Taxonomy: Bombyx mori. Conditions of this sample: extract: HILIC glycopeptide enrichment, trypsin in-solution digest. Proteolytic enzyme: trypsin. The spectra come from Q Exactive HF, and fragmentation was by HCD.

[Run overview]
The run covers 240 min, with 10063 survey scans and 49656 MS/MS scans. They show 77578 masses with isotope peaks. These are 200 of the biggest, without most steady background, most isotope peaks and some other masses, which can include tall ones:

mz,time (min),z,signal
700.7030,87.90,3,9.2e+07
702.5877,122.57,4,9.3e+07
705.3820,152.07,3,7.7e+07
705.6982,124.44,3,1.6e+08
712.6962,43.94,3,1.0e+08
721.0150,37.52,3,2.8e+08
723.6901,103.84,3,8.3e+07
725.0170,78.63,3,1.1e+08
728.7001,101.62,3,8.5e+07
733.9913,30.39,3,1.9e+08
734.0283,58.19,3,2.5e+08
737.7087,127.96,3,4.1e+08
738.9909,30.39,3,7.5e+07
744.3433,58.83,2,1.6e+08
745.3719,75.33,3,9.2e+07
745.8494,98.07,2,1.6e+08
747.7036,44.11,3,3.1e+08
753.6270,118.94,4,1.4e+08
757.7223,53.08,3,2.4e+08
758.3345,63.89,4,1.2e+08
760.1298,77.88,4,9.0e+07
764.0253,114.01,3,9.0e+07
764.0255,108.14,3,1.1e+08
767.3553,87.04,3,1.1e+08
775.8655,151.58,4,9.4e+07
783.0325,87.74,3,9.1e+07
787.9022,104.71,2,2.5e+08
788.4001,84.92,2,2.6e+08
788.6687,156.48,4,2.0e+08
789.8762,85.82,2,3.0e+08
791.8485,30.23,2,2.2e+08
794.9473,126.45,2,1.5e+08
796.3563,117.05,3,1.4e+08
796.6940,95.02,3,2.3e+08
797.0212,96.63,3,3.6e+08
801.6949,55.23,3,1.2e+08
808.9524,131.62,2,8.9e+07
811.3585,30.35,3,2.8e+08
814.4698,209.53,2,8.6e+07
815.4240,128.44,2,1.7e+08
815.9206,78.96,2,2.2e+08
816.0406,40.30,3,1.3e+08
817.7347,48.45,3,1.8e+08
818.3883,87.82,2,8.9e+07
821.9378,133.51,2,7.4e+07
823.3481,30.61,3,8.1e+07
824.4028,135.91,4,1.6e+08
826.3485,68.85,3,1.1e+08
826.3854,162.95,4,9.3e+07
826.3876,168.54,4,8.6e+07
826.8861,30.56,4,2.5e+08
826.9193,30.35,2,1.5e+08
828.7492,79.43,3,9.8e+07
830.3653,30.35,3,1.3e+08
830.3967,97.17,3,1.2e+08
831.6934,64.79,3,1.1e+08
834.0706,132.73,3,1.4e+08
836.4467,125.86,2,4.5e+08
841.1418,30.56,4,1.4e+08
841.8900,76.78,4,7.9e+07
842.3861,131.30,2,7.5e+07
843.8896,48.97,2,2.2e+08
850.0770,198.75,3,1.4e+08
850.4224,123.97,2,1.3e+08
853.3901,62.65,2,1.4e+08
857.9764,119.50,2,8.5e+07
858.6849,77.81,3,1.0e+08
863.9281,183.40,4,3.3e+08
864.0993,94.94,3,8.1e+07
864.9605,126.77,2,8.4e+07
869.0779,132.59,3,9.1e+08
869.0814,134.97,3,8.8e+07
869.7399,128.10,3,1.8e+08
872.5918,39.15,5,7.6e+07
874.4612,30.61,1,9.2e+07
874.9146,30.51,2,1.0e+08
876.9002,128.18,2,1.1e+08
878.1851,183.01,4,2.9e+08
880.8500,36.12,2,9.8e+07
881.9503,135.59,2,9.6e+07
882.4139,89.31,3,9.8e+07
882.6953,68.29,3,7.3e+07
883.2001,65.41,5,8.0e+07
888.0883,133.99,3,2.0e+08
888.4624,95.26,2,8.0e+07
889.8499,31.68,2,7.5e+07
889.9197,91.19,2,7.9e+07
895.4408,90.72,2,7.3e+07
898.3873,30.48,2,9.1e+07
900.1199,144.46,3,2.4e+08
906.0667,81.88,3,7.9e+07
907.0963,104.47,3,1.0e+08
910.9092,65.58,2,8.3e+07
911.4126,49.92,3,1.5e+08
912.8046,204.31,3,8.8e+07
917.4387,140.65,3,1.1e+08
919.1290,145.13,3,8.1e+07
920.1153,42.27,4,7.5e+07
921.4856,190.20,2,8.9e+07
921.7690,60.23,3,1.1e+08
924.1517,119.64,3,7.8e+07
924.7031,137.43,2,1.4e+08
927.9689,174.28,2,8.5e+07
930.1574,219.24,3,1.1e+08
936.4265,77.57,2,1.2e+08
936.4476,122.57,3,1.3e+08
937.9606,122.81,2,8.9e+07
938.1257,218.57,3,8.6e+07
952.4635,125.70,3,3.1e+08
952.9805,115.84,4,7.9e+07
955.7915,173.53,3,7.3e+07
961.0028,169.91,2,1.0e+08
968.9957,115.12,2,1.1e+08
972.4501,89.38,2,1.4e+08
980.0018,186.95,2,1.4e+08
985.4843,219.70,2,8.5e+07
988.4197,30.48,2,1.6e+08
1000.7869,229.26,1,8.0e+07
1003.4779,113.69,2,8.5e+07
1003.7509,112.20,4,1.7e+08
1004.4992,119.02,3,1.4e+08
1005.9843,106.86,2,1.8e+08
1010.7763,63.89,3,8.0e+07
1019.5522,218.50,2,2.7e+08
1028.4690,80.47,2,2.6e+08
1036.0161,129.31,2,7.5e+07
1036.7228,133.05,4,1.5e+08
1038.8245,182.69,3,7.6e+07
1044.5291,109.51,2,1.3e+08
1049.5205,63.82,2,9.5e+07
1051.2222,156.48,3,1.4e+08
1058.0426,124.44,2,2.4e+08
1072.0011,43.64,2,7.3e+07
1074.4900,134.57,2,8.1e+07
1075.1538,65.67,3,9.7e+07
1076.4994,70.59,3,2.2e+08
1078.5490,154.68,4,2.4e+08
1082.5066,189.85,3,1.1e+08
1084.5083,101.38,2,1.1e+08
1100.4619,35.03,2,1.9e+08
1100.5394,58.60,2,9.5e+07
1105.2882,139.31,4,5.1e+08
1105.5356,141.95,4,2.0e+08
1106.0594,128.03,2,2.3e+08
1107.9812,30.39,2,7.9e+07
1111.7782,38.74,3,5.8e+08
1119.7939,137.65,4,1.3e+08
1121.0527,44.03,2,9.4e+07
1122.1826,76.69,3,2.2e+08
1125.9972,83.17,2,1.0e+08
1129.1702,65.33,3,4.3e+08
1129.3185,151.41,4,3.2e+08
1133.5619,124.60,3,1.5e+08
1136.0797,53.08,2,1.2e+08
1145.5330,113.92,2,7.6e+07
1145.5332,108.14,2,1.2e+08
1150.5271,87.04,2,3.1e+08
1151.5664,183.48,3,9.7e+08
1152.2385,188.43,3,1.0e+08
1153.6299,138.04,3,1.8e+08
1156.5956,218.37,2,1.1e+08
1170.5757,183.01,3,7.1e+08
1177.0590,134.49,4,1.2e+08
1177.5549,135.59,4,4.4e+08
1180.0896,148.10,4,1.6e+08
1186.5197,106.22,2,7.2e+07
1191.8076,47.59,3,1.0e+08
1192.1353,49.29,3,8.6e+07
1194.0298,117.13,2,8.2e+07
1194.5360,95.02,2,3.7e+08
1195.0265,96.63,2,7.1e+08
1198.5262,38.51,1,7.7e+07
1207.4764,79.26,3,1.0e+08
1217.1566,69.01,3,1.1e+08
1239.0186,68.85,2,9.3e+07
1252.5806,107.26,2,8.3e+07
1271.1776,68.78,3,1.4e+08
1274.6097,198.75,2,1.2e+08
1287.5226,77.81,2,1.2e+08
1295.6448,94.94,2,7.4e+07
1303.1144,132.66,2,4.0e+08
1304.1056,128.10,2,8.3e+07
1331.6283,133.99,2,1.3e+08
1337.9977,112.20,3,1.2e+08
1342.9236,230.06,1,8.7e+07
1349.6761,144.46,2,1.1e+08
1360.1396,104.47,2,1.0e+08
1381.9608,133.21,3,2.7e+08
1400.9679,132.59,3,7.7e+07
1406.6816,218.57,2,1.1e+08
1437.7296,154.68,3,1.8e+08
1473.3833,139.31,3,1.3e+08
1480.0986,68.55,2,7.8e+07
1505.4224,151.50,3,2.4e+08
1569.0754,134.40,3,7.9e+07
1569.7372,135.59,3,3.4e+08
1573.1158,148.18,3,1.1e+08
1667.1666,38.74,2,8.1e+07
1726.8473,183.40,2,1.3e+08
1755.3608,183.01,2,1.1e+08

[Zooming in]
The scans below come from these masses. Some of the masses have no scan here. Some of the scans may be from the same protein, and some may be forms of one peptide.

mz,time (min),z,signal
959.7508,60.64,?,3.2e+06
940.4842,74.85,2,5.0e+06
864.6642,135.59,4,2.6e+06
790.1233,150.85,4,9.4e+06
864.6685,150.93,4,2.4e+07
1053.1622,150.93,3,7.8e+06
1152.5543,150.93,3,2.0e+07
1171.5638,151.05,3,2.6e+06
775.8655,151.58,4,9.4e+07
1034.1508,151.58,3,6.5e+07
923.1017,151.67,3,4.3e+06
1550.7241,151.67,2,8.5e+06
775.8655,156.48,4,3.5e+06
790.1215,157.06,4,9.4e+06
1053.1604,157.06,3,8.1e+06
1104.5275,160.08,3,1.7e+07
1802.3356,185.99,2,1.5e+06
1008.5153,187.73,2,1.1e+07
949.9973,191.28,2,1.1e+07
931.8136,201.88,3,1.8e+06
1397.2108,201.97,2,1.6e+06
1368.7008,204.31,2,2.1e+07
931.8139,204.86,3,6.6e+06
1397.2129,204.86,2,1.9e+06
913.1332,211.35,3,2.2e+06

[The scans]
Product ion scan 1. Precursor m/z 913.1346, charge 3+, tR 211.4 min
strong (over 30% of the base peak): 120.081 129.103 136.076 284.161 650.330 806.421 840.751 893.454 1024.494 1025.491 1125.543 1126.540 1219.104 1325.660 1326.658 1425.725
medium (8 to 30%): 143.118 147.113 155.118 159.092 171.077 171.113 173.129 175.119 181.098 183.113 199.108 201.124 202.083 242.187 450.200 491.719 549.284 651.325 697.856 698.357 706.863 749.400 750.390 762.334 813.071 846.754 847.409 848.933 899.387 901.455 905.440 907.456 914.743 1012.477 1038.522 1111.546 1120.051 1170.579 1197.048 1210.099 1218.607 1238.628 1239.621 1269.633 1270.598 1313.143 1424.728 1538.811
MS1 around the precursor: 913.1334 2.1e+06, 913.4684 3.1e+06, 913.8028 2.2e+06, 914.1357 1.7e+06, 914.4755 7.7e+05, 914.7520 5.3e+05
Fragment matches: Y immonium at 136.076 | int TP-CO at 171.113 | a2 at 173.129 | y1 at 175.119 | int TP-H2O at 181.098 | b2-H2O at 183.113 | int TP at 199.108 | b2 at 201.124 | b3-H2O at 284.161 | y4 at 549.284 | y5 at 650.330 | b13-H2O 2+ at 697.856 | b13-H2O 2+ 13C at 698.357 | b13 2+ at 706.863 | y6 at 749.400 | y7 at 806.421 | b16-NH3 2+ at 848.933 | y8 at 893.454 | precursor-NH3 3+ at 907.456 | y9 at 1024.494 | y9 13C at 1025.491 | y10 at 1125.543 | y10 13C at 1126.540 | y22-NH3 2+ at 1210.099 | y22 2+ at 1218.607 | y11 at 1238.628 | y11 13C at 1239.621 | y12 at 1325.660 | y12 13C at 1326.658 | y13 at 1424.728 | y13 13C at 1425.725
Best candidate: LSTPTYGDLN[Deamidated]HLVSLTMSGVTTC[Carbamidomethyl]LR 0.60; alternatively LSTPTYGDLNHLVSLTMSGVTTC[Carbamidomethyl]LR isolated at M+1 0.20
From: Tubulin beta chain (bmtub1, Q8T8B3)

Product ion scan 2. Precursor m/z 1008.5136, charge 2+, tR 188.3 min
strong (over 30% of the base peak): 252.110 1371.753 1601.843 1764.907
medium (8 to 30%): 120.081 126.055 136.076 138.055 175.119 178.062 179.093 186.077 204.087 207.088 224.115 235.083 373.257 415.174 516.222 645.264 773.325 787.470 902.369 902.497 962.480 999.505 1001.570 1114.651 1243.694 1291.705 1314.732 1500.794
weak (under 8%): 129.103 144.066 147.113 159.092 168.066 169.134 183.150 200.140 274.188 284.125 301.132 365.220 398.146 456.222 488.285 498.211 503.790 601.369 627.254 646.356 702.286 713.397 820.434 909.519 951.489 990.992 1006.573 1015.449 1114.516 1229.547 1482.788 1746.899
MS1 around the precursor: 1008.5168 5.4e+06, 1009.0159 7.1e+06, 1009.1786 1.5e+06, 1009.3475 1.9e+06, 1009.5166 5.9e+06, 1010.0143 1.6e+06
Fragment matches: Y immonium at 136.076 | y1 at 175.119 | a2 at 224.115 | b2 at 252.110 | y2 at 274.188 | int HY at 301.132 | y3 at 373.257 | b3 at 415.174 | y4 at 488.285 | b4-H2O at 498.211 | b4 at 516.222 | y5 at 601.369 | b5-H2O at 627.254 | b5 at 645.264 | b6 at 702.286 | b7 at 773.325 | y7 at 787.470 | b8 at 902.369 | y8 at 902.497 | y17 2+ at 951.489 | precursor-H2O 2+ at 999.505 | y9 at 1001.570 | b9 at 1015.449 | b10 at 1114.516 | y10 at 1114.651 | b11 at 1229.547 | y11 at 1243.694 | y12 at 1314.732 | y13 at 1371.753 | y14-H2O at 1482.788 | y14 at 1500.794 | y15 at 1601.843 | y16-H2O at 1746.899 | y16 at 1764.907
Best candidate: [Carbamidomethyl]-GHYTEGAELVDSVLDVVR 0.80; alternatively GH[Carbamidomethyl]YTEGAELVDSVLDVVR 0.05
From: Tubulin beta chain (bmtub1, Q8T8B3)

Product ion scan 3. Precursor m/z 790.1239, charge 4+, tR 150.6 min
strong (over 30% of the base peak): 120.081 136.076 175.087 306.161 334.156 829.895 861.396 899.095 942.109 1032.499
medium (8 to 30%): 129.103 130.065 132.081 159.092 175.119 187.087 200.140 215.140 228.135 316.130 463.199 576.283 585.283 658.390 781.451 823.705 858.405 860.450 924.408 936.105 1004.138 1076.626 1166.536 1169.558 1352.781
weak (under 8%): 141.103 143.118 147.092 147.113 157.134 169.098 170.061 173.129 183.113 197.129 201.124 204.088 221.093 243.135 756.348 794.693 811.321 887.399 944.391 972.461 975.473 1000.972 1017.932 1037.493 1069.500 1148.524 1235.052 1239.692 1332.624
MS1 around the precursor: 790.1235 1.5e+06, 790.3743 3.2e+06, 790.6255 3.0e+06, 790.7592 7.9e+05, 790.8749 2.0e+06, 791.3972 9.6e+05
Fragment matches: F immonium at 120.081 | Y immonium at 136.076 | W immonium at 159.092 | int IS-CO at 173.129 | y1 at 175.119 | int IS-H2O at 183.113 | int IS at 201.124 | int EI-CO at 215.140 | int EI at 243.135 | a2 at 306.161 | int WE at 316.130 | b2 at 334.156 | b3 at 463.199 | b4 at 576.283 | y10 2+ at 585.283 | y5 at 658.390 | y20 3+ at 756.348 | y21 3+ at 794.693 | y22 3+ at 823.705 | y15 2+ at 829.895 | y7 at 860.450 | y23 3+ at 861.396 | y24 3+ at 899.095 | y25 3+ at 942.109 | y18 2+ at 972.461 | y8 at 975.473 | y26 3+ at 1004.138 | y9 at 1032.499 | y19 2+ at 1069.500 | y10 at 1169.558 | y22 2+ at 1235.052 | y11 at 1332.624
Best candidate: FWEIISDEH[Carbamidomethyl]GIDPTGAYHGDSDLQLER 0.55; alternatively FWEIISDEHGID[Carbamidomethyl]PTGAYHGDSDLQLER 0.10
From: Tubulin beta chain (bmtub1, Q8T8B3), if the peptide is right

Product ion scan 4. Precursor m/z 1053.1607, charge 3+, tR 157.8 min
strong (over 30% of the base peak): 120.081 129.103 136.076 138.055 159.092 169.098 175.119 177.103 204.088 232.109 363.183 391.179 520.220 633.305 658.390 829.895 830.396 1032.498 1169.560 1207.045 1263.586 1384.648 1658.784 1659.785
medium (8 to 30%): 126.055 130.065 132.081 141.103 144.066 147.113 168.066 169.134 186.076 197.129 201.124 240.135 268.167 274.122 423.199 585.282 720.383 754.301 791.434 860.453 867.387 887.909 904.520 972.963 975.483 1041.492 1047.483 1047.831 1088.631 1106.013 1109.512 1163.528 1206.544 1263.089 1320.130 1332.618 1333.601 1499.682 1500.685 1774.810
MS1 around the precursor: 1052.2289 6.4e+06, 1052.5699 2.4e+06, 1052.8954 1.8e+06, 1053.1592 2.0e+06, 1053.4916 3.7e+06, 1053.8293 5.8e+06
Fragment matches: F immonium at 120.081 | Y immonium at 136.076 | W immonium at 159.092 | y1 at 175.119 | a1 at 177.103 | int IS at 201.124 | a2 at 363.183 | b2 at 391.179 | int HGID at 423.199 | b3 at 520.220 | y10 2+ at 585.282 | b4 at 633.305 | y5 at 658.390 | y15 2+ at 829.895 | y15 2+ 13C at 830.396 | y7 at 860.453 | y8 at 975.483 | y9 at 1032.498 | precursor-NH3 3+ at 1047.483 | y10 at 1169.560 | y22 2+ at 1206.544 | y22 2+ 13C at 1207.045 | y23 2+ at 1263.089 | y11 at 1332.618 | b11 at 1384.648 | b12 at 1499.682 | b12 13C at 1500.685 | y15 at 1658.784 | y15 13C at 1659.785
Best candidate: [Carbamidomethyl]-FWEIISDEHGIDPTGAYHGDSDLQLER 0.65
From: Tubulin beta chain (bmtub1, Q8T8B3), if the peptide is right

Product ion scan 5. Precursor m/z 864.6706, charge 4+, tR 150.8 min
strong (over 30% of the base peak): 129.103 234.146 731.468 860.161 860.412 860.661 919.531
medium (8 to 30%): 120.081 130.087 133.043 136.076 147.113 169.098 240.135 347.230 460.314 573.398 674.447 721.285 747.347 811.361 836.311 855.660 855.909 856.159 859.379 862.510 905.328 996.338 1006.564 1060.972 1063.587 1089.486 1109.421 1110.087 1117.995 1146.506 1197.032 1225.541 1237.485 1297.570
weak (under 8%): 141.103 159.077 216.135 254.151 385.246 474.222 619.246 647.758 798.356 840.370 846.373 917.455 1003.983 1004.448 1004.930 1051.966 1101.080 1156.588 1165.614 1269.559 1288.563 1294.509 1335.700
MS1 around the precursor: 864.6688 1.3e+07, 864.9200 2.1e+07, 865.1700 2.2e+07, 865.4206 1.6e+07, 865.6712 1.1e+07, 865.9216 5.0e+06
Fragment matches: F immonium at 120.081 | y1-H2O at 129.103 | y1-NH3 at 130.087 | C(cam) immonium at 133.043 | y1 at 147.113 | int GT at 159.077 | y2-H2O at 216.135 | y2 at 234.146 | b2-H2O at 240.135 | y3 at 347.230 | int GTLL at 385.246 | y4 at 460.314 | b4 at 474.222 | y5 at 573.398 | b10 2+ at 619.246 | b11 2+ at 647.758 | y6 at 674.447 | b6 at 721.285 | y7 at 731.468 | b22 3+ at 798.356 | b7 at 836.311 | b24 3+ at 846.373 | precursor-H2O 4+ at 860.161 | precursor-NH3 4+ at 860.412 | precursor-NH3 4+ 13C at 860.661 | y8 at 862.510 | y9 at 919.531 | b8 at 996.338 | y10 at 1006.564 | b18-H2O 2+ at 1051.966 | b18 2+ at 1060.972 | y11 at 1063.587 | b19 2+ at 1089.486 | y23-H2O 2+ at 1101.080 | b9 at 1109.421 | y23 2+ at 1110.087 | b20 2+ at 1117.995 | b21 2+ at 1146.506 | b22 2+ at 1197.032 | b23 2+ at 1225.541 | b10 at 1237.485 | b25-H2O 2+ at 1288.563 | b11 at 1294.509 | b25 2+ at 1297.570 | y15 at 1335.700
Best candidate: KESESC[Carbamidomethyl]DC[Carbamidomethyl]LQGFQLTHSLGGGTGSGMGTLLISK 0.99
From: Tubulin beta chain (bmtub1, Q8T8B3)

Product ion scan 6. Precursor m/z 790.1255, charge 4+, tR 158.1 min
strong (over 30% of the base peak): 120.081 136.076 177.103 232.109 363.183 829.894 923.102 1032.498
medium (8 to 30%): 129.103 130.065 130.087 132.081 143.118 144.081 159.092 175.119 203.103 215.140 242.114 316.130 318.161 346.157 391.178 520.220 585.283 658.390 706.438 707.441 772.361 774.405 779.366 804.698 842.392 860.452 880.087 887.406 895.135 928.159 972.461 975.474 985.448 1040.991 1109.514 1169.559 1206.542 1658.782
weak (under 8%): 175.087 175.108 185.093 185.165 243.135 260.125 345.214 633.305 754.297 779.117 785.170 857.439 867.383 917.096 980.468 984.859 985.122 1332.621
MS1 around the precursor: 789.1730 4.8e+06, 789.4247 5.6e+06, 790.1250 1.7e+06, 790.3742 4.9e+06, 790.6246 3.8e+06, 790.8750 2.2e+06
Fragment matches: F immonium at 120.081 | Y immonium at 136.076 | W immonium at 159.092 | y1 at 175.119 | a1 at 177.103 | int EI-CO at 215.140 | int EI at 243.135 | int WE at 316.130 | a2 at 363.183 | b2 at 391.178 | b3 at 520.220 | y10 2+ at 585.283 | b4 at 633.305 | y5 at 658.390 | y14-H2O 2+ at 772.361 | y22 3+ at 804.698 | y15 2+ at 829.894 | y23 3+ at 842.392 | y7 at 860.452 | y24 3+ at 880.087 | y16 2+ at 887.406 | y25 3+ at 923.102 | y18 2+ at 972.461 | y8 at 975.474 | y26 3+ at 985.122 | y9 at 1032.498 | y19 2+ at 1040.991 | y10 at 1169.559 | y22 2+ at 1206.542 | y11 at 1332.621 | y15 at 1658.782
Best candidate: [Carbamidomethyl]-FWEIISDEHGIDPTGAYHGDSDLQLER 0.65
From: Tubulin beta chain (bmtub1, Q8T8B3), if the peptide is right

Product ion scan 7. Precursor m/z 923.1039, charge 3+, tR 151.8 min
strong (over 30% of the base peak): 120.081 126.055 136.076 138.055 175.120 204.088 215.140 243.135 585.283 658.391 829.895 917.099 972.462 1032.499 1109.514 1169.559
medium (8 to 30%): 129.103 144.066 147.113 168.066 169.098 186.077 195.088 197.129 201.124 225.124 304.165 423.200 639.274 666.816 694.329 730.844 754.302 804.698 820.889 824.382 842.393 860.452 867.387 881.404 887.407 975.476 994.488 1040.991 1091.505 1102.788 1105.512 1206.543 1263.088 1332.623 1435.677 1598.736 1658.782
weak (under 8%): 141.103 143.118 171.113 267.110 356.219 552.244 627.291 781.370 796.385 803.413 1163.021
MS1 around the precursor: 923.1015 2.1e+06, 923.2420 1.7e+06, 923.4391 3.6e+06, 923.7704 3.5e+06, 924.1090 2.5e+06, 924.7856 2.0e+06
Fragment matches: Y immonium at 136.076 | int GI-CO at 143.118 | int GI at 171.113 | y1 at 175.120 | int HG at 195.088 | int IS at 201.124 | a2 at 215.140 | b2-H2O at 225.124 | b2 at 243.135 | int EH at 267.110 | y2 at 304.165 | b3 at 356.219 | int HGID at 423.200 | y10 2+ at 585.283 | int PTGAYH at 627.291 | y5 at 658.391 | y11 2+ at 666.816 | y13 2+ at 730.844 | y14 2+ at 781.370 | a7 at 796.385 | y22 3+ at 804.698 | y15-H2O 2+ at 820.889 | b7 at 824.382 | y15 2+ at 829.895 | y23 3+ at 842.393 | y7 at 860.452 | b8 at 881.404 | y16 2+ at 887.407 | precursor-H2O 3+ at 917.099 | y18 2+ at 972.462 | y8 at 975.476 | b9 at 994.488 | y9 at 1032.499 | y19 2+ at 1040.991 | b10-H2O at 1091.505 | y20 2+ at 1105.512 | b10 at 1109.514 | y21 2+ at 1163.021 | y10 at 1169.559 | y23 2+ at 1263.088 | y11 at 1332.623 | b14 at 1435.677 | b15 at 1598.736 | y15 at 1658.782
Best candidate: EIISDEHGIDPTGAYHGDSDLQLER 0.99
From: Tubulin beta chain (bmtub1, Q8T8B3)

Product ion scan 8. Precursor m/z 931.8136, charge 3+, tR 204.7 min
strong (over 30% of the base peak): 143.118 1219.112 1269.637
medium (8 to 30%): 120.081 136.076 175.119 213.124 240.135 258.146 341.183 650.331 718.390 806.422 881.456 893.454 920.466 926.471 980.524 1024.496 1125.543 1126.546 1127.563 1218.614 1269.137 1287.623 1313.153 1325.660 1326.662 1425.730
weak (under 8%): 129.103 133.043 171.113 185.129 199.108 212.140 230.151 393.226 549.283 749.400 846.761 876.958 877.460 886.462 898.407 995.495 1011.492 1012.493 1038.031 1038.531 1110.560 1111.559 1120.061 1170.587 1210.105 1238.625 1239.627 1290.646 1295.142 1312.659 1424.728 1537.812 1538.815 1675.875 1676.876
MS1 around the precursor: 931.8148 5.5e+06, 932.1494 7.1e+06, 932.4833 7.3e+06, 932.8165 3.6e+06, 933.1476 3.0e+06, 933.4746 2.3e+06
Fragment matches: C(cam) immonium at 133.043 | Y immonium at 136.076 | a1 at 143.118 | b1 at 171.113 | y1 at 175.119 | a2 at 230.151 | b2-H2O at 240.135 | b2 at 258.146 | b3-H2O at 341.183 | y4 at 549.283 | y5 at 650.331 | y6 at 749.400 | y7 at 806.422 | y8 at 893.454 | y9 at 1024.496 | y10 at 1125.543 | y10 13C at 1126.546 | y11 at 1238.625 | y11 13C at 1239.627 | y12 at 1325.660 | y12 13C at 1326.662 | y13 at 1424.728 | y14 at 1537.812
Best candidate: [Carbamidomethyl]-LSTPTYGDLNHLVSLTMSGVTTC[Carbamidomethyl]LR 0.90
From: Tubulin beta chain (bmtub1, Q8T8B3)

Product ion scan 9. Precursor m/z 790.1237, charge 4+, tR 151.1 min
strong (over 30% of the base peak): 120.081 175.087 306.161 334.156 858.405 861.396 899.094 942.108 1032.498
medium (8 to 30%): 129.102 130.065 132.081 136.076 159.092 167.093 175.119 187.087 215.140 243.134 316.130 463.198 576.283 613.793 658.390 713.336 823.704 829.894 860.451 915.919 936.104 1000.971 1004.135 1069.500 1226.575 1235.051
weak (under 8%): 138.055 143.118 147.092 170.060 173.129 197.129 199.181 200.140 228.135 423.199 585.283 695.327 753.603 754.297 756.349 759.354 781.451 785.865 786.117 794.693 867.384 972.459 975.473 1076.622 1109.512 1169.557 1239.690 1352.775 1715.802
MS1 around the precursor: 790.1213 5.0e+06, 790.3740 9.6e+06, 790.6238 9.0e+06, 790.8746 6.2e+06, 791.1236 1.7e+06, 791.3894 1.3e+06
Relative to scan 7, the neutral mass is about 390.18 Da heavier. Shared peaks include scan 7's y1, y5, y7, y8 and y9.
Fragment matches: F immonium at 120.081 | Y immonium at 136.076 | W immonium at 159.092 | y1 at 175.119 | int EI-CO at 215.140 | int EI at 243.134 | a2 at 306.161 | int WE at 316.130 | b2 at 334.156 | int HGID at 423.199 | b3 at 463.198 | b4 at 576.283 | y10 2+ at 613.793 | y5 at 658.390 | y11 2+ at 695.327 | y19 3+ at 713.336 | y20 3+ at 756.349 | y13 2+ at 759.354 | precursor-NH3 4+ at 785.865 | precursor-NH3 4+ 13C at 786.117 | y21 3+ at 794.693 | y22 3+ at 823.704 | y15 2+ at 858.405 | y7 at 860.451 | y23 3+ at 861.396 | y24 3+ at 899.094 | y16 2+ at 915.919 | y25 3+ at 942.108 | y17 2+ at 972.459 | y8 at 975.473 | y18 2+ at 1000.971 | y26 3+ at 1004.135 | y9 at 1032.498 | y19 2+ at 1069.500 | y10 at 1226.575 | y22 2+ at 1235.051 | y15 at 1715.802
Best candidate: FWEIISDEHGIDPTGAYH[Carbamidomethyl]GDSDLQLER 0.70
From: Tubulin beta chain (bmtub1, Q8T8B3), if the peptide is right

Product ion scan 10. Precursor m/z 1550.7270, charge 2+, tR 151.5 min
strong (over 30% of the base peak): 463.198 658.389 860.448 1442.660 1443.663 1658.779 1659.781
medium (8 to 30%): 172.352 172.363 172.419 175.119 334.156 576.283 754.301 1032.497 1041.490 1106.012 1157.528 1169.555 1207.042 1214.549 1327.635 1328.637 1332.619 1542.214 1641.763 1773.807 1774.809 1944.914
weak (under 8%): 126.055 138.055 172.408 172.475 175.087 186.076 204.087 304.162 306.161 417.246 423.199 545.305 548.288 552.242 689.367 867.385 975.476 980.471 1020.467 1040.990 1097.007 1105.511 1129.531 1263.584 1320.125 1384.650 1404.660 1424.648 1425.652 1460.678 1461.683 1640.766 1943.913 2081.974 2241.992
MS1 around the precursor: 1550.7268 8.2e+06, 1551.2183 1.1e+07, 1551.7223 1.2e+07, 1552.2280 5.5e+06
Relative to scan 7, this peptide measures about 333.15 Da heavier. The two peak together, so the shorter may have broken off the longer in the ion source. Shared peaks include that scan's y7, y8, y9, y10, y11, y15, y19 2+ and y20 2+. Shifted by that mass: that scan's b2 to 576.283 (b4 here), b3 to 689.367 (b5 here), b7 to 1157.528 (b9 here), b8 to 1214.549 (b10 here), b9 to 1327.635 (b11 here).
Fragment matches: y1 at 175.119 | y2 at 304.162 | a2 at 306.161 | b2 at 334.156 | y3 at 417.246 | int HGID at 423.199 | b3 at 463.198 | y4 at 545.305 | a4 at 548.288 | b4 at 576.283 | y5 at 658.389 | b5 at 689.367 | y7 at 860.448 | y8 at 975.476 | b8 at 1020.467 | y9 at 1032.497 | y19 2+ at 1040.990 | y19 2+ 13C at 1041.490 | y20-NH3 2+ at 1097.007 | y20 2+ at 1105.511 | y20 2+ 13C at 1106.012 | a9 at 1129.531 | b9 at 1157.528 | y10 at 1169.555 | b10 at 1214.549 | b11 at 1327.635 | b11 13C at 1328.637 | y11 at 1332.619 | b12-H2O at 1424.648 | b12-H2O 13C at 1425.652 | b12 at 1442.660 | y13-NH3 at 1443.663 | y13 at 1460.678 | y13 13C at 1461.683 | precursor-NH3 2+ at 1542.214 | b14 at 1640.766 | y15-NH3 at 1641.763 | y15 at 1658.779 | y15 13C at 1659.781 | y16 at 1773.807 | y16 13C at 1774.809 | y18 at 1943.913 | y18 13C at 1944.914
Best candidate: FWEIISDEHGIDPTGAYHGDSDLQLER 0.99
From: Tubulin beta chain (bmtub1, Q8T8B3)

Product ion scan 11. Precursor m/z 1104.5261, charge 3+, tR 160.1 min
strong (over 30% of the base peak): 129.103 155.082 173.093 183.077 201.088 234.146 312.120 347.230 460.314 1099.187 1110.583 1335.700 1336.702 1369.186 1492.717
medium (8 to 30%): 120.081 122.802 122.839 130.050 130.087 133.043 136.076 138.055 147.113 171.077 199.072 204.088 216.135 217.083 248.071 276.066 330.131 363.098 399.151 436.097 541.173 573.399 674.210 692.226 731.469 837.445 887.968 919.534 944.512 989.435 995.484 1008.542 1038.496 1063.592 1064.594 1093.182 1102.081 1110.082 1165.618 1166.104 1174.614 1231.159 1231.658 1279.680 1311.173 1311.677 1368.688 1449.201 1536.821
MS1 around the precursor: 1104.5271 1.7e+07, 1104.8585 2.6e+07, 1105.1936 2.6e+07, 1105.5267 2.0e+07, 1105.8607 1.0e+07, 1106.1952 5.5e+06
Fragment matches: F immonium at 120.081 | y1-H2O at 129.103 | y1-NH3 at 130.087 | C(cam) immonium at 133.043 | y1 at 147.113 | a2 at 173.093 | b2-H2O at 183.077 | b2 at 201.088 | y2-H2O at 216.135 | y2 at 234.146 | b3-H2O at 312.120 | b3 at 330.131 | y3 at 347.230 | int SC[Carbamidomethyl]D at 363.098 | b4-H2O at 399.151 | int C[Carbamidomethyl]DC[Carbamidomethyl] at 436.097 | y4 at 460.314 | y5 at 573.399 | b6-H2O at 674.210 | b6 at 692.226 | y7 at 731.469 | y9 at 919.534 | y11 at 1063.592 | y11 13C at 1064.594 | y23 2+ at 1110.082 | y15 at 1335.700 | y15 13C at 1336.702
Best candidate: EAESC[Carbamidomethyl]DC[Carbamidomethyl]LQGFQLTHSLGGGTGSGMGTLLLSK 0.45; alternatively EAESC[Carbamidomethyl]DC[Carbamidomethyl]LQGFQLTHSLGGGTGSGMGTLLISK 0.45
From: a variant or close relative of Tubulin beta chain (bmtub1, Q8T8B3)

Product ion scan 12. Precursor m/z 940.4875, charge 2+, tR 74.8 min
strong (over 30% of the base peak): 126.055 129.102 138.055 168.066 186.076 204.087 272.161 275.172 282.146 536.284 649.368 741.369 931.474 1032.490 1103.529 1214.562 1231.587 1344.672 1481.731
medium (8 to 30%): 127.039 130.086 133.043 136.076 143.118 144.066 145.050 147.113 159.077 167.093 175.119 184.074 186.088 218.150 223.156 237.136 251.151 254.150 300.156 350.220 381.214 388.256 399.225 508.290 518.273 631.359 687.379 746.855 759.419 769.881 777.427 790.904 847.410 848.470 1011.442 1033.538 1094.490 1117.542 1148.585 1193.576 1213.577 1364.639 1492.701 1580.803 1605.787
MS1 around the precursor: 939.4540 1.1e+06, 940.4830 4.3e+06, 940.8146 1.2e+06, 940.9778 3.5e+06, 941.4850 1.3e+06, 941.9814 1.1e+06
Fragment matches: y1-H2O at 129.102 | y1-NH3 at 130.086 | C(cam) immonium at 133.043 | y1 at 147.113 | a1 at 159.077 | int GQ at 186.088 | y2 at 218.150 | int HL-CO at 223.156 | int VH at 237.136 | int HL at 251.151 | a2 at 272.161 | y3 at 275.172 | b2-H2O at 282.146 | b2 at 300.156 | int IVH at 350.220 | b3-H2O at 381.214 | y4 at 388.256 | b3 at 399.225 | a4 at 508.290 | b4-H2O at 518.273 | b4 at 536.284 | b5-H2O at 631.359 | b5 at 649.368 | y7 at 687.379 | y14 2+ at 741.369 | b13 2+ at 746.855 | b6-H2O at 759.419 | b6 at 777.427 | y15 2+ at 790.904 | y8 at 847.410 | b7 at 848.470 | precursor-H2O 2+ at 931.474 | y10 at 1032.490 | b9 at 1033.538 | y11 at 1103.529 | b10 at 1193.576 | y12-NH3 at 1214.562 | y12 at 1231.587 | y13 at 1344.672 | b12 at 1364.639 | y14 at 1481.731 | b13 at 1492.701 | y15 at 1580.803 | b14 at 1605.787
Best candidate: E[Carbamidomethyl]IVHLQAGQC[Carbamidomethyl]GNQIGAK 0.25; alternatively [Carbamidomethyl]-EIVHLQAGQC[Carbamidomethyl]GNQIGAK 0.10; alternatively [Carbamidomethyl]-EIVHIQAGQC[Carbamidomethyl]GNQIGAK 0.10
From: Tubulin beta chain (bmtub1, Q8T8B3), if the peptide is right

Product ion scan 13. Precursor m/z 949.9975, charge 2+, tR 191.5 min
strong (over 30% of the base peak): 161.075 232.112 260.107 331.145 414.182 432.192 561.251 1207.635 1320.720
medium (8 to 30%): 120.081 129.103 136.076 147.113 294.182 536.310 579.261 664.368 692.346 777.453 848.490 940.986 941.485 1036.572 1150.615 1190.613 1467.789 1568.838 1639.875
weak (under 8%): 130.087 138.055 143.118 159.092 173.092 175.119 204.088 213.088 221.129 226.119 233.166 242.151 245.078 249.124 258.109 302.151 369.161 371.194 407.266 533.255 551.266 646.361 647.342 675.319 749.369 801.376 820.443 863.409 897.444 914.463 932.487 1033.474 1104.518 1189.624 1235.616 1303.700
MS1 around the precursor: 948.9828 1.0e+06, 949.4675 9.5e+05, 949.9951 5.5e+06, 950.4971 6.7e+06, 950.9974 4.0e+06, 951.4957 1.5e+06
Fragment matches: F immonium at 120.081 | y1-H2O at 129.103 | y1-NH3 at 130.087 | y1 at 147.113 | a1 at 161.075 | int AT at 173.092 | int TF-CO at 221.129 | a2 at 232.112 | int IQ at 242.151 | int TF at 249.124 | int QE at 258.109 | b2 at 260.107 | y2 at 294.182 | b3 at 331.145 | int IQE at 371.194 | y3 at 407.266 | b4-H2O at 414.182 | b4 at 432.192 | y4 at 536.310 | a5 at 551.266 | b5-H2O at 561.251 | b5 at 579.261 | y5-H2O at 646.361 | y5-NH3 at 647.342 | y5 at 664.368 | b6 at 692.346 | b7 at 749.369 | y6 at 777.453 | y15 2+ at 820.443 | y7 at 848.490 | b8 at 863.409 | precursor-H2O 2+ at 940.986 | precursor-NH3 2+ at 941.485 | b10-H2O at 1033.474 | y9 at 1036.572 | b11-H2O at 1104.518 | y10 at 1150.615 | y11-H2O at 1189.624 | y11-NH3 at 1190.613 | y11 at 1207.635 | b12 at 1235.616 | y12-NH3 at 1303.700 | y12 at 1320.720 | y13 at 1467.789 | y14 at 1568.838 | y15 at 1639.875
Best candidate: [Carbamidomethyl]-MAATFIGNSTAIQELFK 0.60; alternatively M[Carbamidomethyl]AATFIGNSTAIQELFK 0.05
From: Tubulin beta chain (bmtub1, Q8T8B3), if the peptide is right

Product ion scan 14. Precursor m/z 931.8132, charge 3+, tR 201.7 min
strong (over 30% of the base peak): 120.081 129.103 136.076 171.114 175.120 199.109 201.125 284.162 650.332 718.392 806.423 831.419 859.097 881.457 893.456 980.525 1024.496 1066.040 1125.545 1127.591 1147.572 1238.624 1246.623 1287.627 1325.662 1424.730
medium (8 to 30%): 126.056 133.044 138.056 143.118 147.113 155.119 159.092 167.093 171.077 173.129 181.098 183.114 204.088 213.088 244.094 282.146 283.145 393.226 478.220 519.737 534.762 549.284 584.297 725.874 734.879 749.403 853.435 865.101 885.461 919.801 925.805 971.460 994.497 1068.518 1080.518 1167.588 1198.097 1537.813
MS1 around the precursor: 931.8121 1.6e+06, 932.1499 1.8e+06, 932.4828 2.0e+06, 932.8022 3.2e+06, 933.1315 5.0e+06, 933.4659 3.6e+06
The same precursor as scan 8, but 3 min earlier. A modification may sit on another residue here, which would move the fragments between the two sites. Shared peaks include that scan's y7, y8, y9, y10, y11, y12, y13 and y14.
Fragment matches: C(cam) immonium at 133.044 | Y immonium at 136.076 | int TP-CO at 171.114 | a2 at 173.129 | y1 at 175.120 | int TP-H2O at 181.098 | b2-H2O at 183.114 | int TP at 199.109 | b2 at 201.125 | b3-H2O at 284.162 | y4 at 549.284 | y5 at 650.332 | b13-H2O 2+ at 725.874 | b13 2+ at 734.879 | y6 at 749.403 | y7 at 806.423 | y22 3+ at 831.419 | y23 3+ at 865.101 | b16 2+ at 885.461 | y8 at 893.456 | precursor-H2O 3+ at 925.805 | b18 2+ at 994.497 | y9 at 1024.496 | y19 2+ at 1066.040 | y10 at 1125.545 | y20 2+ at 1147.572 | y21 2+ at 1198.097 | y11 at 1238.624 | y22 2+ at 1246.623 | y12 at 1325.662 | y13 at 1424.730 | y14 at 1537.813
Best candidate: LSTPTYGDLNH[Carbamidomethyl]LVSLTMSGVTTC[Carbamidomethyl]LR 0.60; alternatively LSTPTYGD[Carbamidomethyl]LNHLVSLTMSGVTTC[Carbamidomethyl]LR 0.10
From: Tubulin beta chain (bmtub1, Q8T8B3), if the peptide is right

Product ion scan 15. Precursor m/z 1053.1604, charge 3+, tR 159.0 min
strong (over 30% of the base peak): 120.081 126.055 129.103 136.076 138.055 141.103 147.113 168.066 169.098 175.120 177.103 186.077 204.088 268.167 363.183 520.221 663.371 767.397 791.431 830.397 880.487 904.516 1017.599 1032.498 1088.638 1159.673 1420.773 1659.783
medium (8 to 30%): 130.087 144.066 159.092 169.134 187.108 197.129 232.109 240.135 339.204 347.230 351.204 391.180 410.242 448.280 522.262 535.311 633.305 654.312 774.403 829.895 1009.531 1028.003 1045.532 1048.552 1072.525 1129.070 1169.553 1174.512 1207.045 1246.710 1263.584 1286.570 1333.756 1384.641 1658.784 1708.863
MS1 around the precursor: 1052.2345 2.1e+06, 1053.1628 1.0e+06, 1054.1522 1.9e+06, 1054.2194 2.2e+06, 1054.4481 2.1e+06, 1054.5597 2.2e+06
Fragment matches: F immonium at 120.081 | Y immonium at 136.076 | W immonium at 159.092 | y1 at 175.120 | a1 at 177.103 | a2 at 363.183 | b2 at 391.180 | b3 at 520.221 | b4 at 633.305 | y15 2+ at 829.895 | y15 2+ 13C at 830.397 | y9 at 1032.498 | y10 at 1169.553 | y15 at 1658.784 | y15 13C at 1659.783
Best candidate: [Carbamidomethyl]-FWEIISDEHGIDPTGAYHGDSDLQLER 0.40
From: Tubulin beta chain (bmtub1, Q8T8B3), if the peptide is right

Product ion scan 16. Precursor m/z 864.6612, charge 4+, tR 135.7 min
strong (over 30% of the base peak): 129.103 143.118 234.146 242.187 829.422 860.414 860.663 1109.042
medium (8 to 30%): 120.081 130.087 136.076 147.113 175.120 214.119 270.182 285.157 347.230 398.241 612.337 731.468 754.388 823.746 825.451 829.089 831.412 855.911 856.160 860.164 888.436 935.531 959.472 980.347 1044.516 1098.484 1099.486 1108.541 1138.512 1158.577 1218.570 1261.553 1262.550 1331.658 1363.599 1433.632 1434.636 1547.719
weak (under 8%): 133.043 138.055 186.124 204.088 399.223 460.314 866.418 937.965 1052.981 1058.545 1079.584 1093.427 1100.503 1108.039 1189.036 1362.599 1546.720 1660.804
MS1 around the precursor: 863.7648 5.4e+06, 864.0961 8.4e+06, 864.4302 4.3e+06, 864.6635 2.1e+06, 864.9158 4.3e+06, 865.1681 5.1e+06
Fragment matches: F immonium at 120.081 | y1-H2O at 129.103 | y1-NH3 at 130.087 | C(cam) immonium at 133.043 | y1 at 147.113 | y2 at 234.146 | int LGGG at 285.157 | y3 at 347.230 | y4 at 460.314 | y7 at 731.468 | precursor-H2O 4+ at 860.164 | precursor-NH3 4+ at 860.414 | precursor-NH3 4+ 13C at 860.663 | y9 at 935.531 | b8 at 980.347 | b18 2+ at 1052.981 | y11 at 1079.584 | b9 at 1093.427 | b21 2+ at 1138.512 | b22 2+ at 1189.036
Best candidate: KEAESC[Carbamidomethyl]DC[Carbamidomethyl]LQGFQLTHSLGGGTGSGM[Oxidation]GTLLLSK 0.45; alternatively KEAESC[Carbamidomethyl]DC[Carbamidomethyl]LQGFQLTHSLGGGTGSGM[Oxidation]GTLLISK 0.45
From: a variant or close relative of Tubulin beta chain (bmtub1, Q8T8B3)

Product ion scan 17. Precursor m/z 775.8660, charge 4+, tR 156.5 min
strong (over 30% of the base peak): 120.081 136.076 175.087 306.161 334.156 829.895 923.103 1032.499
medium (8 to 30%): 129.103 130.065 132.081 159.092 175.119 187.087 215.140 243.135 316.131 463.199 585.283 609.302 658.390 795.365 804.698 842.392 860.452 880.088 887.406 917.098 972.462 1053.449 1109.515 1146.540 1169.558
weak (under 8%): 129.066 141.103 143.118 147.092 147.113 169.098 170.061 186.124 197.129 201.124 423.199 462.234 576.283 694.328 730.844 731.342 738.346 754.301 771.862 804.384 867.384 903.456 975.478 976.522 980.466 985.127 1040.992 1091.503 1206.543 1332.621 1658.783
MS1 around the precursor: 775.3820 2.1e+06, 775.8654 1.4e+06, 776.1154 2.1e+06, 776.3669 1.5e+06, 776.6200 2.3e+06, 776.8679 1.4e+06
Same neutral mass as scan 10, at another charge, but 5 min later. Shared peaks include that scan's y5, y7, y8, y9, y10, y11, y15 and y19 2+.
Fragment matches: F immonium at 120.081 | int GA at 129.066 | Y immonium at 136.076 | W immonium at 159.092 | y1 at 175.119 | int IS at 201.124 | int EI-CO at 215.140 | int EI at 243.135 | a2 at 306.161 | int WE at 316.131 | b2 at 334.156 | int HGID at 423.199 | b3 at 463.199 | b4 at 576.283 | y10 2+ at 585.283 | y5 at 658.390 | y19 3+ at 694.328 | y13 2+ at 730.844 | y13 2+ 13C at 731.342 | y22 3+ at 804.698 | y15 2+ at 829.895 | y23 3+ at 842.392 | y7 at 860.452 | y24 3+ at 880.088 | y16 2+ at 887.406 | y25 3+ at 923.103 | y18 2+ at 972.462 | y8 at 975.478 | y26 3+ at 985.127 | y9 at 1032.499 | y19 2+ at 1040.992 | y10 at 1169.558 | y22 2+ at 1206.543 | y11 at 1332.621 | y15 at 1658.783
Best candidate: FWEIISDEHGIDPTGAYHGDSDLQLER 0.99
From: Tubulin beta chain (bmtub1, Q8T8B3)

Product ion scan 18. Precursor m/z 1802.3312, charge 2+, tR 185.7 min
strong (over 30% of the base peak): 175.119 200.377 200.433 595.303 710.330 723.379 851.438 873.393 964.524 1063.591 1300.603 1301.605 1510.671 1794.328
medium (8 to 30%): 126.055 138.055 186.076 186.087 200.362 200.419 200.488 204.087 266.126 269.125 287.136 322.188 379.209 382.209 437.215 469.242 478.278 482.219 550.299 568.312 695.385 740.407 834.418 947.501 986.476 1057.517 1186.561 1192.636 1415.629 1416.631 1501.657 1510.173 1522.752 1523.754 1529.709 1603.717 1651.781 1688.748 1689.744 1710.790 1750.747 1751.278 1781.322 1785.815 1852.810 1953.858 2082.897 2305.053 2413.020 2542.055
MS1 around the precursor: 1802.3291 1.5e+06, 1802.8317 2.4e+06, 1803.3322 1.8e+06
Fragment matches: y1 at 175.119 | b2 at 186.087 | int HQ at 266.126 | b3-H2O at 269.125 | b3 at 287.136 | y2 at 322.188 | int HQL at 379.209 | b4-H2O at 382.209 | b5-H2O at 469.242 | int VHQL at 478.278 | y3 at 482.219 | b6-H2O at 568.312 | y4 at 595.303 | a7 at 695.385 | y5 at 710.330 | b7 at 723.379 | b8-NH3 at 834.418 | b8 at 851.438 | y6 at 873.393 | b9-NH3 at 947.501 | b9 at 964.524 | y7 at 986.476 | y8 at 1057.517 | b10 at 1063.591 | y9 at 1186.561 | b11 at 1192.636 | y10 at 1300.603 | y10 13C at 1301.605 | y11 at 1415.629 | y11 13C at 1416.631 | b14 at 1522.752 | b14 13C at 1523.754 | b15 at 1651.781 | y13 at 1688.748
Best candidate: NATLSVHQLVENTDETYC[Carbamidomethyl]IDNEALYDIC[Carbamidomethyl]FR 0.99
From: Tubulin beta chain (bmtub1, Q8T8B3)

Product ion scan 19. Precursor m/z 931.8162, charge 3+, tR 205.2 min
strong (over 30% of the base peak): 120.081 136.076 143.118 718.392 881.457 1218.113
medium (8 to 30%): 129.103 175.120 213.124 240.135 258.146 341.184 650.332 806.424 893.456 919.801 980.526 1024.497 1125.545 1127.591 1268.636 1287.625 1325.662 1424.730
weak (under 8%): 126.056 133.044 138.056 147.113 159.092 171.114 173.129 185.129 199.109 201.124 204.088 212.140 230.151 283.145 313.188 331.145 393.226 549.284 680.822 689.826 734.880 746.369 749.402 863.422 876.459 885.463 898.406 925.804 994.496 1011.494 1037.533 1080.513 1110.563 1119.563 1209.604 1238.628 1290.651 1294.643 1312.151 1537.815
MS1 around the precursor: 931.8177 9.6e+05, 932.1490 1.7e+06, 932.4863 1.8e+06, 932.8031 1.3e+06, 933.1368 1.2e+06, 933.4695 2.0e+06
Same precursor as scan 8. The peaks in common include that scan's y7, y8, y9, y10, y11, y12, y13 and y14.
Fragment matches: C(cam) immonium at 133.044 | Y immonium at 136.076 | a1 at 143.118 | b1 at 171.114 | int SL-CO at 173.129 | y1 at 175.120 | int TP at 199.109 | int SL at 201.124 | a2 at 230.151 | b2-H2O at 240.135 | b2 at 258.146 | b3-H2O at 341.184 | y4 at 549.284 | y5 at 650.332 | b13 2+ at 734.880 | y6 at 749.402 | y7 at 806.424 | b16-H2O 2+ at 876.459 | b16 2+ at 885.463 | y8 at 893.456 | precursor-H2O 3+ at 925.804 | b18 2+ at 994.496 | y9 at 1024.497 | y19 2+ at 1037.533 | y10 at 1125.545 | y22-NH3 2+ at 1209.604 | y22 2+ at 1218.113 | y11 at 1238.628 | y23 2+ at 1268.636 | y24 2+ at 1312.151 | y12 at 1325.662 | y13 at 1424.730 | y14 at 1537.815
Best candidate: [Carbamidomethyl]-LSTPTYGDLNHLVSLTMSGVTTC[Carbamidomethyl]LR 0.85
From: Tubulin beta chain (bmtub1, Q8T8B3)

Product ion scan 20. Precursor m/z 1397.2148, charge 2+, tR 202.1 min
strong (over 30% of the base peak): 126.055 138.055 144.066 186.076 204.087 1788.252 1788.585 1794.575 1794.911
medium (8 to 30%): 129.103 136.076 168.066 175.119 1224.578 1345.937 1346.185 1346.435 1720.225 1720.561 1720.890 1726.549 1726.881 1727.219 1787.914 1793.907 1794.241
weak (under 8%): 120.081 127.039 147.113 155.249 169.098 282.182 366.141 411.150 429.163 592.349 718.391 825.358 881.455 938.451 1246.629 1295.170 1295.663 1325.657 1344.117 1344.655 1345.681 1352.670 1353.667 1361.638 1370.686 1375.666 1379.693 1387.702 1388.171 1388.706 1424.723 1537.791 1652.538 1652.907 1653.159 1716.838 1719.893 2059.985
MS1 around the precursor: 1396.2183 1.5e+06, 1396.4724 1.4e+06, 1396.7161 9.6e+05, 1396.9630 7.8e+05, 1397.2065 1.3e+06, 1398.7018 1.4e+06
Fragment matches: F immonium at 120.081 | y1 at 175.119 | precursor-H2O 2+ at 1388.171 | precursor-NH3 2+ at 1388.706 | b21 at 2059.985
Best candidate: DSSPELALFAGNGGSEDGRAKLELGFR 0.20; alternatively [Carbamidomethyl]-LSTPTYGDLNHLVSLTMSGVTTC[Carbamidomethyl]LR 0.20; alternatively LSTPTYGDLNH[Carbamidomethyl]LVSLTMSGVTTC[Carbamidomethyl]LR 0.15

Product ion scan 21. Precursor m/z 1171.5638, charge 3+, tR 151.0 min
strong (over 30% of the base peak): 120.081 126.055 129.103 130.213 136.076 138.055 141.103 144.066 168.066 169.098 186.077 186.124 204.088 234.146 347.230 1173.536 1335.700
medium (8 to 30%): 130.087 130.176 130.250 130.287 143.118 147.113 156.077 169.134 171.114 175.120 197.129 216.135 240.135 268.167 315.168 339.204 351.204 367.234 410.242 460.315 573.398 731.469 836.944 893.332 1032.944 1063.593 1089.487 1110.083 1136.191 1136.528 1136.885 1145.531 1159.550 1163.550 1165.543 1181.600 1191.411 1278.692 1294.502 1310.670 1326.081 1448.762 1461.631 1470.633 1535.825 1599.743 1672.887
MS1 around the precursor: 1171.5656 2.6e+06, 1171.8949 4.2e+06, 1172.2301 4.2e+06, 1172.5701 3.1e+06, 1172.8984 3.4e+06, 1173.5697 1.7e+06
Relative to scan 5, the neutral mass is about 57.02 Da heavier. Recurring here: that scan's y2, y3, y4, y5, y7, y11, y15 and y23 2+. Shifted by that mass, divided by the ion's charge: scan 5's b7 to 893.332, b10 to 1294.502, b18 2+ to 1089.487, b25 2+ to 1326.081.
Fragment matches: F immonium at 120.081 | y1-H2O at 129.103 | y1-NH3 at 130.087 | y1 at 147.113 | b1 at 186.124 | y2-H2O at 216.135 | y2 at 234.146 | b2 at 315.168 | y3 at 347.230 | y4 at 460.315 | y5 at 573.398 | y7 at 731.469 | y18 2+ at 836.944 | b7 at 893.332 | b17 2+ at 1032.944 | y11 at 1063.593 | b18 2+ at 1089.487 | y23 2+ at 1110.083 | b10 at 1294.502 | y26 2+ at 1310.670 | b25 2+ at 1326.081 | y15 at 1335.700 | b28-H2O 2+ at 1461.631 | b28 2+ at 1470.633 | y17 at 1535.825 | y31 2+ at 1599.743 | y18 at 1672.887
Best candidate: [Carbamidomethyl]-KESESC[Carbamidomethyl]DC[Carbamidomethyl]LQGFQLTHSLGGGTGSGMGTLLISK 0.85
From: Tubulin beta chain (bmtub1, Q8T8B3)

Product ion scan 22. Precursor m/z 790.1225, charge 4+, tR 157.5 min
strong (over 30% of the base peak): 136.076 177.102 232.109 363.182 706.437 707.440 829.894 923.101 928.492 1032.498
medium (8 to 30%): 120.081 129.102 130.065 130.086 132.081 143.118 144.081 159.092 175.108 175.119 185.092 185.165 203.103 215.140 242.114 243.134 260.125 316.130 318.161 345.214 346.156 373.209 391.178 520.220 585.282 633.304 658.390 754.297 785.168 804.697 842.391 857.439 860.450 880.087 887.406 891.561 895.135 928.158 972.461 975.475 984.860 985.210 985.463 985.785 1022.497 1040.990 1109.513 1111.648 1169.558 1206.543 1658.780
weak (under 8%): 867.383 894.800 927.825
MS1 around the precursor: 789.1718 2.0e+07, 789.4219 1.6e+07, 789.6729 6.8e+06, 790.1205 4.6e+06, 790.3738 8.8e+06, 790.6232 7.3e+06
Relative to scan 10, this peptide measures about 57.02 Da heavier. The peaks in common include scan 10's y1, y5, y7, y8, y9, y10, y15 and y19 2+. Shifted by that mass: scan 10's b2 to 391.178, b3 to 520.220, b4 to 633.304.
Fragment matches: F immonium at 120.081 | Y immonium at 136.076 | W immonium at 159.092 | y1 at 175.119 | a1 at 177.102 | int EI-CO at 215.140 | int EI at 243.134 | int WE at 316.130 | a2 at 363.182 | b2 at 391.178 | b3 at 520.220 | y10 2+ at 585.282 | b4 at 633.304 | y5 at 658.390 | y22 3+ at 804.697 | y15 2+ at 829.894 | y23 3+ at 842.391 | y7 at 860.450 | y24 3+ at 880.087 | y16 2+ at 887.406 | y25 3+ at 923.101 | y18 2+ at 972.461 | y8 at 975.475 | y9 at 1032.498 | y19 2+ at 1040.990 | y10 at 1169.558 | y22 2+ at 1206.543 | y15 at 1658.780
Best candidate: [Carbamidomethyl]-FWEIISDEHGIDPTGAYHGDSDLQLER 0.55
From: Tubulin beta chain (bmtub1, Q8T8B3), if the peptide is right

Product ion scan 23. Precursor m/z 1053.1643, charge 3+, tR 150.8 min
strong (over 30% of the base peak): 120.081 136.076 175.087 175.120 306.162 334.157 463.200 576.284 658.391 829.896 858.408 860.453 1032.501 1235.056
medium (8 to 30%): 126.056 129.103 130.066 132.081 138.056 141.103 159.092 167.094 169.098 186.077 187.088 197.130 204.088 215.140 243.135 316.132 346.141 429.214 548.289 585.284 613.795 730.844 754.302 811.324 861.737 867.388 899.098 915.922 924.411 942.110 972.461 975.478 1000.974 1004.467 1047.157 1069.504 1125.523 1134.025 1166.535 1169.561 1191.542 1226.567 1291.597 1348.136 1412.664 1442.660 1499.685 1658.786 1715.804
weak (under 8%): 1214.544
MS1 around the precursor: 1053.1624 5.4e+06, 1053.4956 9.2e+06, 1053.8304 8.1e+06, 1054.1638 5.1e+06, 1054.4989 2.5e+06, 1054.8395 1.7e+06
Against scan 10, this peptide measures about 57.03 Da heavier. The peaks in common include scan 10's b10, y1, y5, y7, y8, y9, y10 and y15. Moved by the same mass, divided by the ion's charge: that scan's b12 to 1499.685, y19 2+ to 1069.504, y20 2+ to 1134.025.
Fragment matches: F immonium at 120.081 | Y immonium at 136.076 | W immonium at 159.092 | y1 at 175.120 | int EI-CO at 215.140 | int EI at 243.135 | a2 at 306.162 | int WE at 316.132 | b2 at 334.157 | int WEI at 429.214 | b3 at 463.200 | a4 at 548.289 | b4 at 576.284 | y10 2+ at 585.284 | y5 at 658.391 | y13 2+ at 730.844 | y15 2+ at 829.896 | y7 at 860.453 | y24 3+ at 899.098 | y16 2+ at 915.922 | y25 3+ at 942.110 | y17 2+ at 972.461 | y8 at 975.478 | y18 2+ at 1000.974 | y9 at 1032.501 | precursor-H2O 3+ at 1047.157 | y19 2+ at 1069.504 | y20 2+ at 1134.025 | y10 at 1169.561 | y21 2+ at 1191.542 | b10 at 1214.544 | y22 2+ at 1235.056 | y23 2+ at 1291.597 | y24 2+ at 1348.136 | y25 2+ at 1412.664 | b12 at 1499.685 | y15 at 1658.786
Best candidate: FWEIISDEHGID[Carbamidomethyl]PTGAYHGDSDLQLER 0.55; alternatively FWEIISDEHGIDPTGAYH[Carbamidomethyl]GDSDLQLER 0.15
From: Tubulin beta chain (bmtub1, Q8T8B3), if the peptide is right

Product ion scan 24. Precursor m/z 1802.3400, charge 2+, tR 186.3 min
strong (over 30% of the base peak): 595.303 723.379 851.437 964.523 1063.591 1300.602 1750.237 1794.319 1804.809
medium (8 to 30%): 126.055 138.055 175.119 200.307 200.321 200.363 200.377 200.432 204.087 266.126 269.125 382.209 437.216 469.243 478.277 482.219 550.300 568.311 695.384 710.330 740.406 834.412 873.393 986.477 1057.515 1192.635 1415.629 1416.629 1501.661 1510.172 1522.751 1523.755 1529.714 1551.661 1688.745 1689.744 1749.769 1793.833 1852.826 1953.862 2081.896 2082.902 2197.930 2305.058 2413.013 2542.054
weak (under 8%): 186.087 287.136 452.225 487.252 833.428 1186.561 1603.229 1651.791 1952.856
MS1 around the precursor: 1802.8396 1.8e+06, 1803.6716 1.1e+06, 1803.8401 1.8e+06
The same precursor as scan 18. Recurring here: that scan's y5, y6, y7, y8, y9, y10, y11 and y13.
Fragment matches: y1 at 175.119 | b2 at 186.087 | int HQ at 266.126 | b3-H2O at 269.125 | b3 at 287.136 | b4-H2O at 382.209 | int SVHQ at 452.225 | b5-H2O at 469.243 | int VHQL at 478.277 | y3 at 482.219 | b5 at 487.252 | b6-H2O at 568.311 | y4 at 595.303 | a7 at 695.384 | y5 at 710.330 | b7 at 723.379 | b8-H2O at 833.428 | b8-NH3 at 834.412 | b8 at 851.437 | y6 at 873.393 | b9 at 964.523 | y7 at 986.477 | y8 at 1057.515 | b10 at 1063.591 | y9 at 1186.561 | b11 at 1192.635 | y10 at 1300.602 | y11 at 1415.629 | y11 13C at 1416.629 | b14 at 1522.751 | b14 13C at 1523.755 | b15 at 1651.791 | y13 at 1688.745 | y13 13C at 1689.744 | y15 at 1952.856 | y15 13C at 1953.862 | y16 at 2081.896 | y16 13C at 2082.902
Best candidate: NATLSVHQLVENTDETYC[Carbamidomethyl]IDNEALYDIC[Carbamidomethyl]FR 0.99
From: Tubulin beta chain (bmtub1, Q8T8B3)

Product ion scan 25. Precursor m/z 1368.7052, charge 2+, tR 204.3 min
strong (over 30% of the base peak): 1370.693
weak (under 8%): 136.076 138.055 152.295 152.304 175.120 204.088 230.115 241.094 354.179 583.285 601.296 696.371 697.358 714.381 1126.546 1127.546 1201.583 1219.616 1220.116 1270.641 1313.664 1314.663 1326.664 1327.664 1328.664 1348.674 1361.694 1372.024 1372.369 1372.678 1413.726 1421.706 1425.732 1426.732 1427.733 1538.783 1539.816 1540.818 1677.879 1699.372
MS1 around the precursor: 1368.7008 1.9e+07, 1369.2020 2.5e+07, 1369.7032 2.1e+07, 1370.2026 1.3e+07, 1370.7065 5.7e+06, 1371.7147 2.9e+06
Fragment matches: Y immonium at 136.076 | y1 at 175.120 | b13-H2O 2+ at 697.358
Best candidate: LSTPTYGDLNHLVSLTMSGVTTC[Carbamidomethyl]LR 0.60; alternatively MPISNELNSSIFTFHNGYRKPKR 0.15
From: Tubulin beta chain (bmtub1, Q8T8B3), if the peptide is right

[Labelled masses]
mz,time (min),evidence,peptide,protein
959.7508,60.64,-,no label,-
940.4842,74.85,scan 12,E[Carbamidomethyl]IVHLQAGQC[Carbamidomethyl]GNQIGAK (only a guess),"bmtub1, if the peptide is right"
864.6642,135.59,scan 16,KEAESC[Carbamidomethyl]DC[Carbamidomethyl]LQGFQLTHSLGGGTGSGM[Oxidation]GTLLLSK (I or L uncertain),a variant or close relative of bmtub1
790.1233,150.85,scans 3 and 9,FWEIISDEHGIDPTGAYH[Carbamidomethyl]GDSDLQLER (uncertain),"bmtub1, if the peptide is right"
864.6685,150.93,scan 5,KESESC[Carbamidomethyl]DC[Carbamidomethyl]LQGFQLTHSLGGGTGSGMGTLLISK,bmtub1
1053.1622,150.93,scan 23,FWEIISDEHGID[Carbamidomethyl]PTGAYHGDSDLQLER (uncertain),"bmtub1, if the peptide is right"
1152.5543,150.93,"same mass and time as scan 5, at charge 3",KESESC[Carbamidomethyl]DC[Carbamidomethyl]LQGFQLTHSLGGGTGSGMGTLLISK,bmtub1
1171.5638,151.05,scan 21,[Carbamidomethyl]-KESESC[Carbamidomethyl]DC[Carbamidomethyl]LQGFQLTHSLGGGTGSGMGTLLISK,bmtub1
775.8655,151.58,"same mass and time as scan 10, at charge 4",FWEIISDEHGIDPTGAYHGDSDLQLER,bmtub1
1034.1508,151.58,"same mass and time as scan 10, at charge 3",FWEIISDEHGIDPTGAYHGDSDLQLER,bmtub1
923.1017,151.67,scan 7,EIISDEHGIDPTGAYHGDSDLQLER,bmtub1
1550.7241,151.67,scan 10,FWEIISDEHGIDPTGAYHGDSDLQLER,bmtub1
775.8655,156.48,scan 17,FWEIISDEHGIDPTGAYHGDSDLQLER,bmtub1
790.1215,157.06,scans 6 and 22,[Carbamidomethyl]-FWEIISDEHGIDPTGAYHGDSDLQLER (uncertain),"bmtub1, if the peptide is right"
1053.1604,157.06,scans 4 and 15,[Carbamidomethyl]-FWEIISDEHGIDPTGAYHGDSDLQLER (uncertain),"bmtub1, if the peptide is right"
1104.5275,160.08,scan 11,EAESC[Carbamidomethyl]DC[Carbamidomethyl]LQGFQLTHSLGGGTGSGMGTLLLSK (I or L uncertain),a variant or close relative of bmtub1
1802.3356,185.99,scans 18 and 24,NATLSVHQLVENTDETYC[Carbamidomethyl]IDNEALYDIC[Carbamidomethyl]FR,bmtub1
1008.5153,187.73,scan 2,[Carbamidomethyl]-GHYTEGAELVDSVLDVVR (site uncertain),bmtub1
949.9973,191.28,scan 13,[Carbamidomethyl]-MAATFIGNSTAIQELFK (uncertain),"bmtub1, if the peptide is right"
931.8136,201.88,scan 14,LSTPTYGDLNH[Carbamidomethyl]LVSLTMSGVTTC[Carbamidomethyl]LR (uncertain),"bmtub1, if the peptide is right"
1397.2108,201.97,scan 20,DSSPELALFAGNGGSEDGRAKLELGFR (only a guess),-
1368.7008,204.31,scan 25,LSTPTYGDLNHLVSLTMSGVTTC[Carbamidomethyl]LR (uncertain),"bmtub1, if the peptide is right"
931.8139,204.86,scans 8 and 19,[Carbamidomethyl]-LSTPTYGDLNHLVSLTMSGVTTC[Carbamidomethyl]LR,bmtub1
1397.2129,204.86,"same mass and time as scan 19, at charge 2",[Carbamidomethyl]-LSTPTYGDLNHLVSLTMSGVTTC[Carbamidomethyl]LR,bmtub1
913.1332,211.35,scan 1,LSTPTYGDLN[Deamidated]HLVSLTMSGVTTC[Carbamidomethyl]LR (uncertain),bmtub1

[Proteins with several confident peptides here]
- Scans 1, 2, 5, 7, 8, 10, 11, 16, 17, 18, 19, 21 and 24: 8 peptides of Tubulin beta chain (bmtub1, Q8T8B3) or of its close relatives. Scans 3, 4, 6, 9, 12, 13, 14, 15, 22, 23 and 25 may belong here too.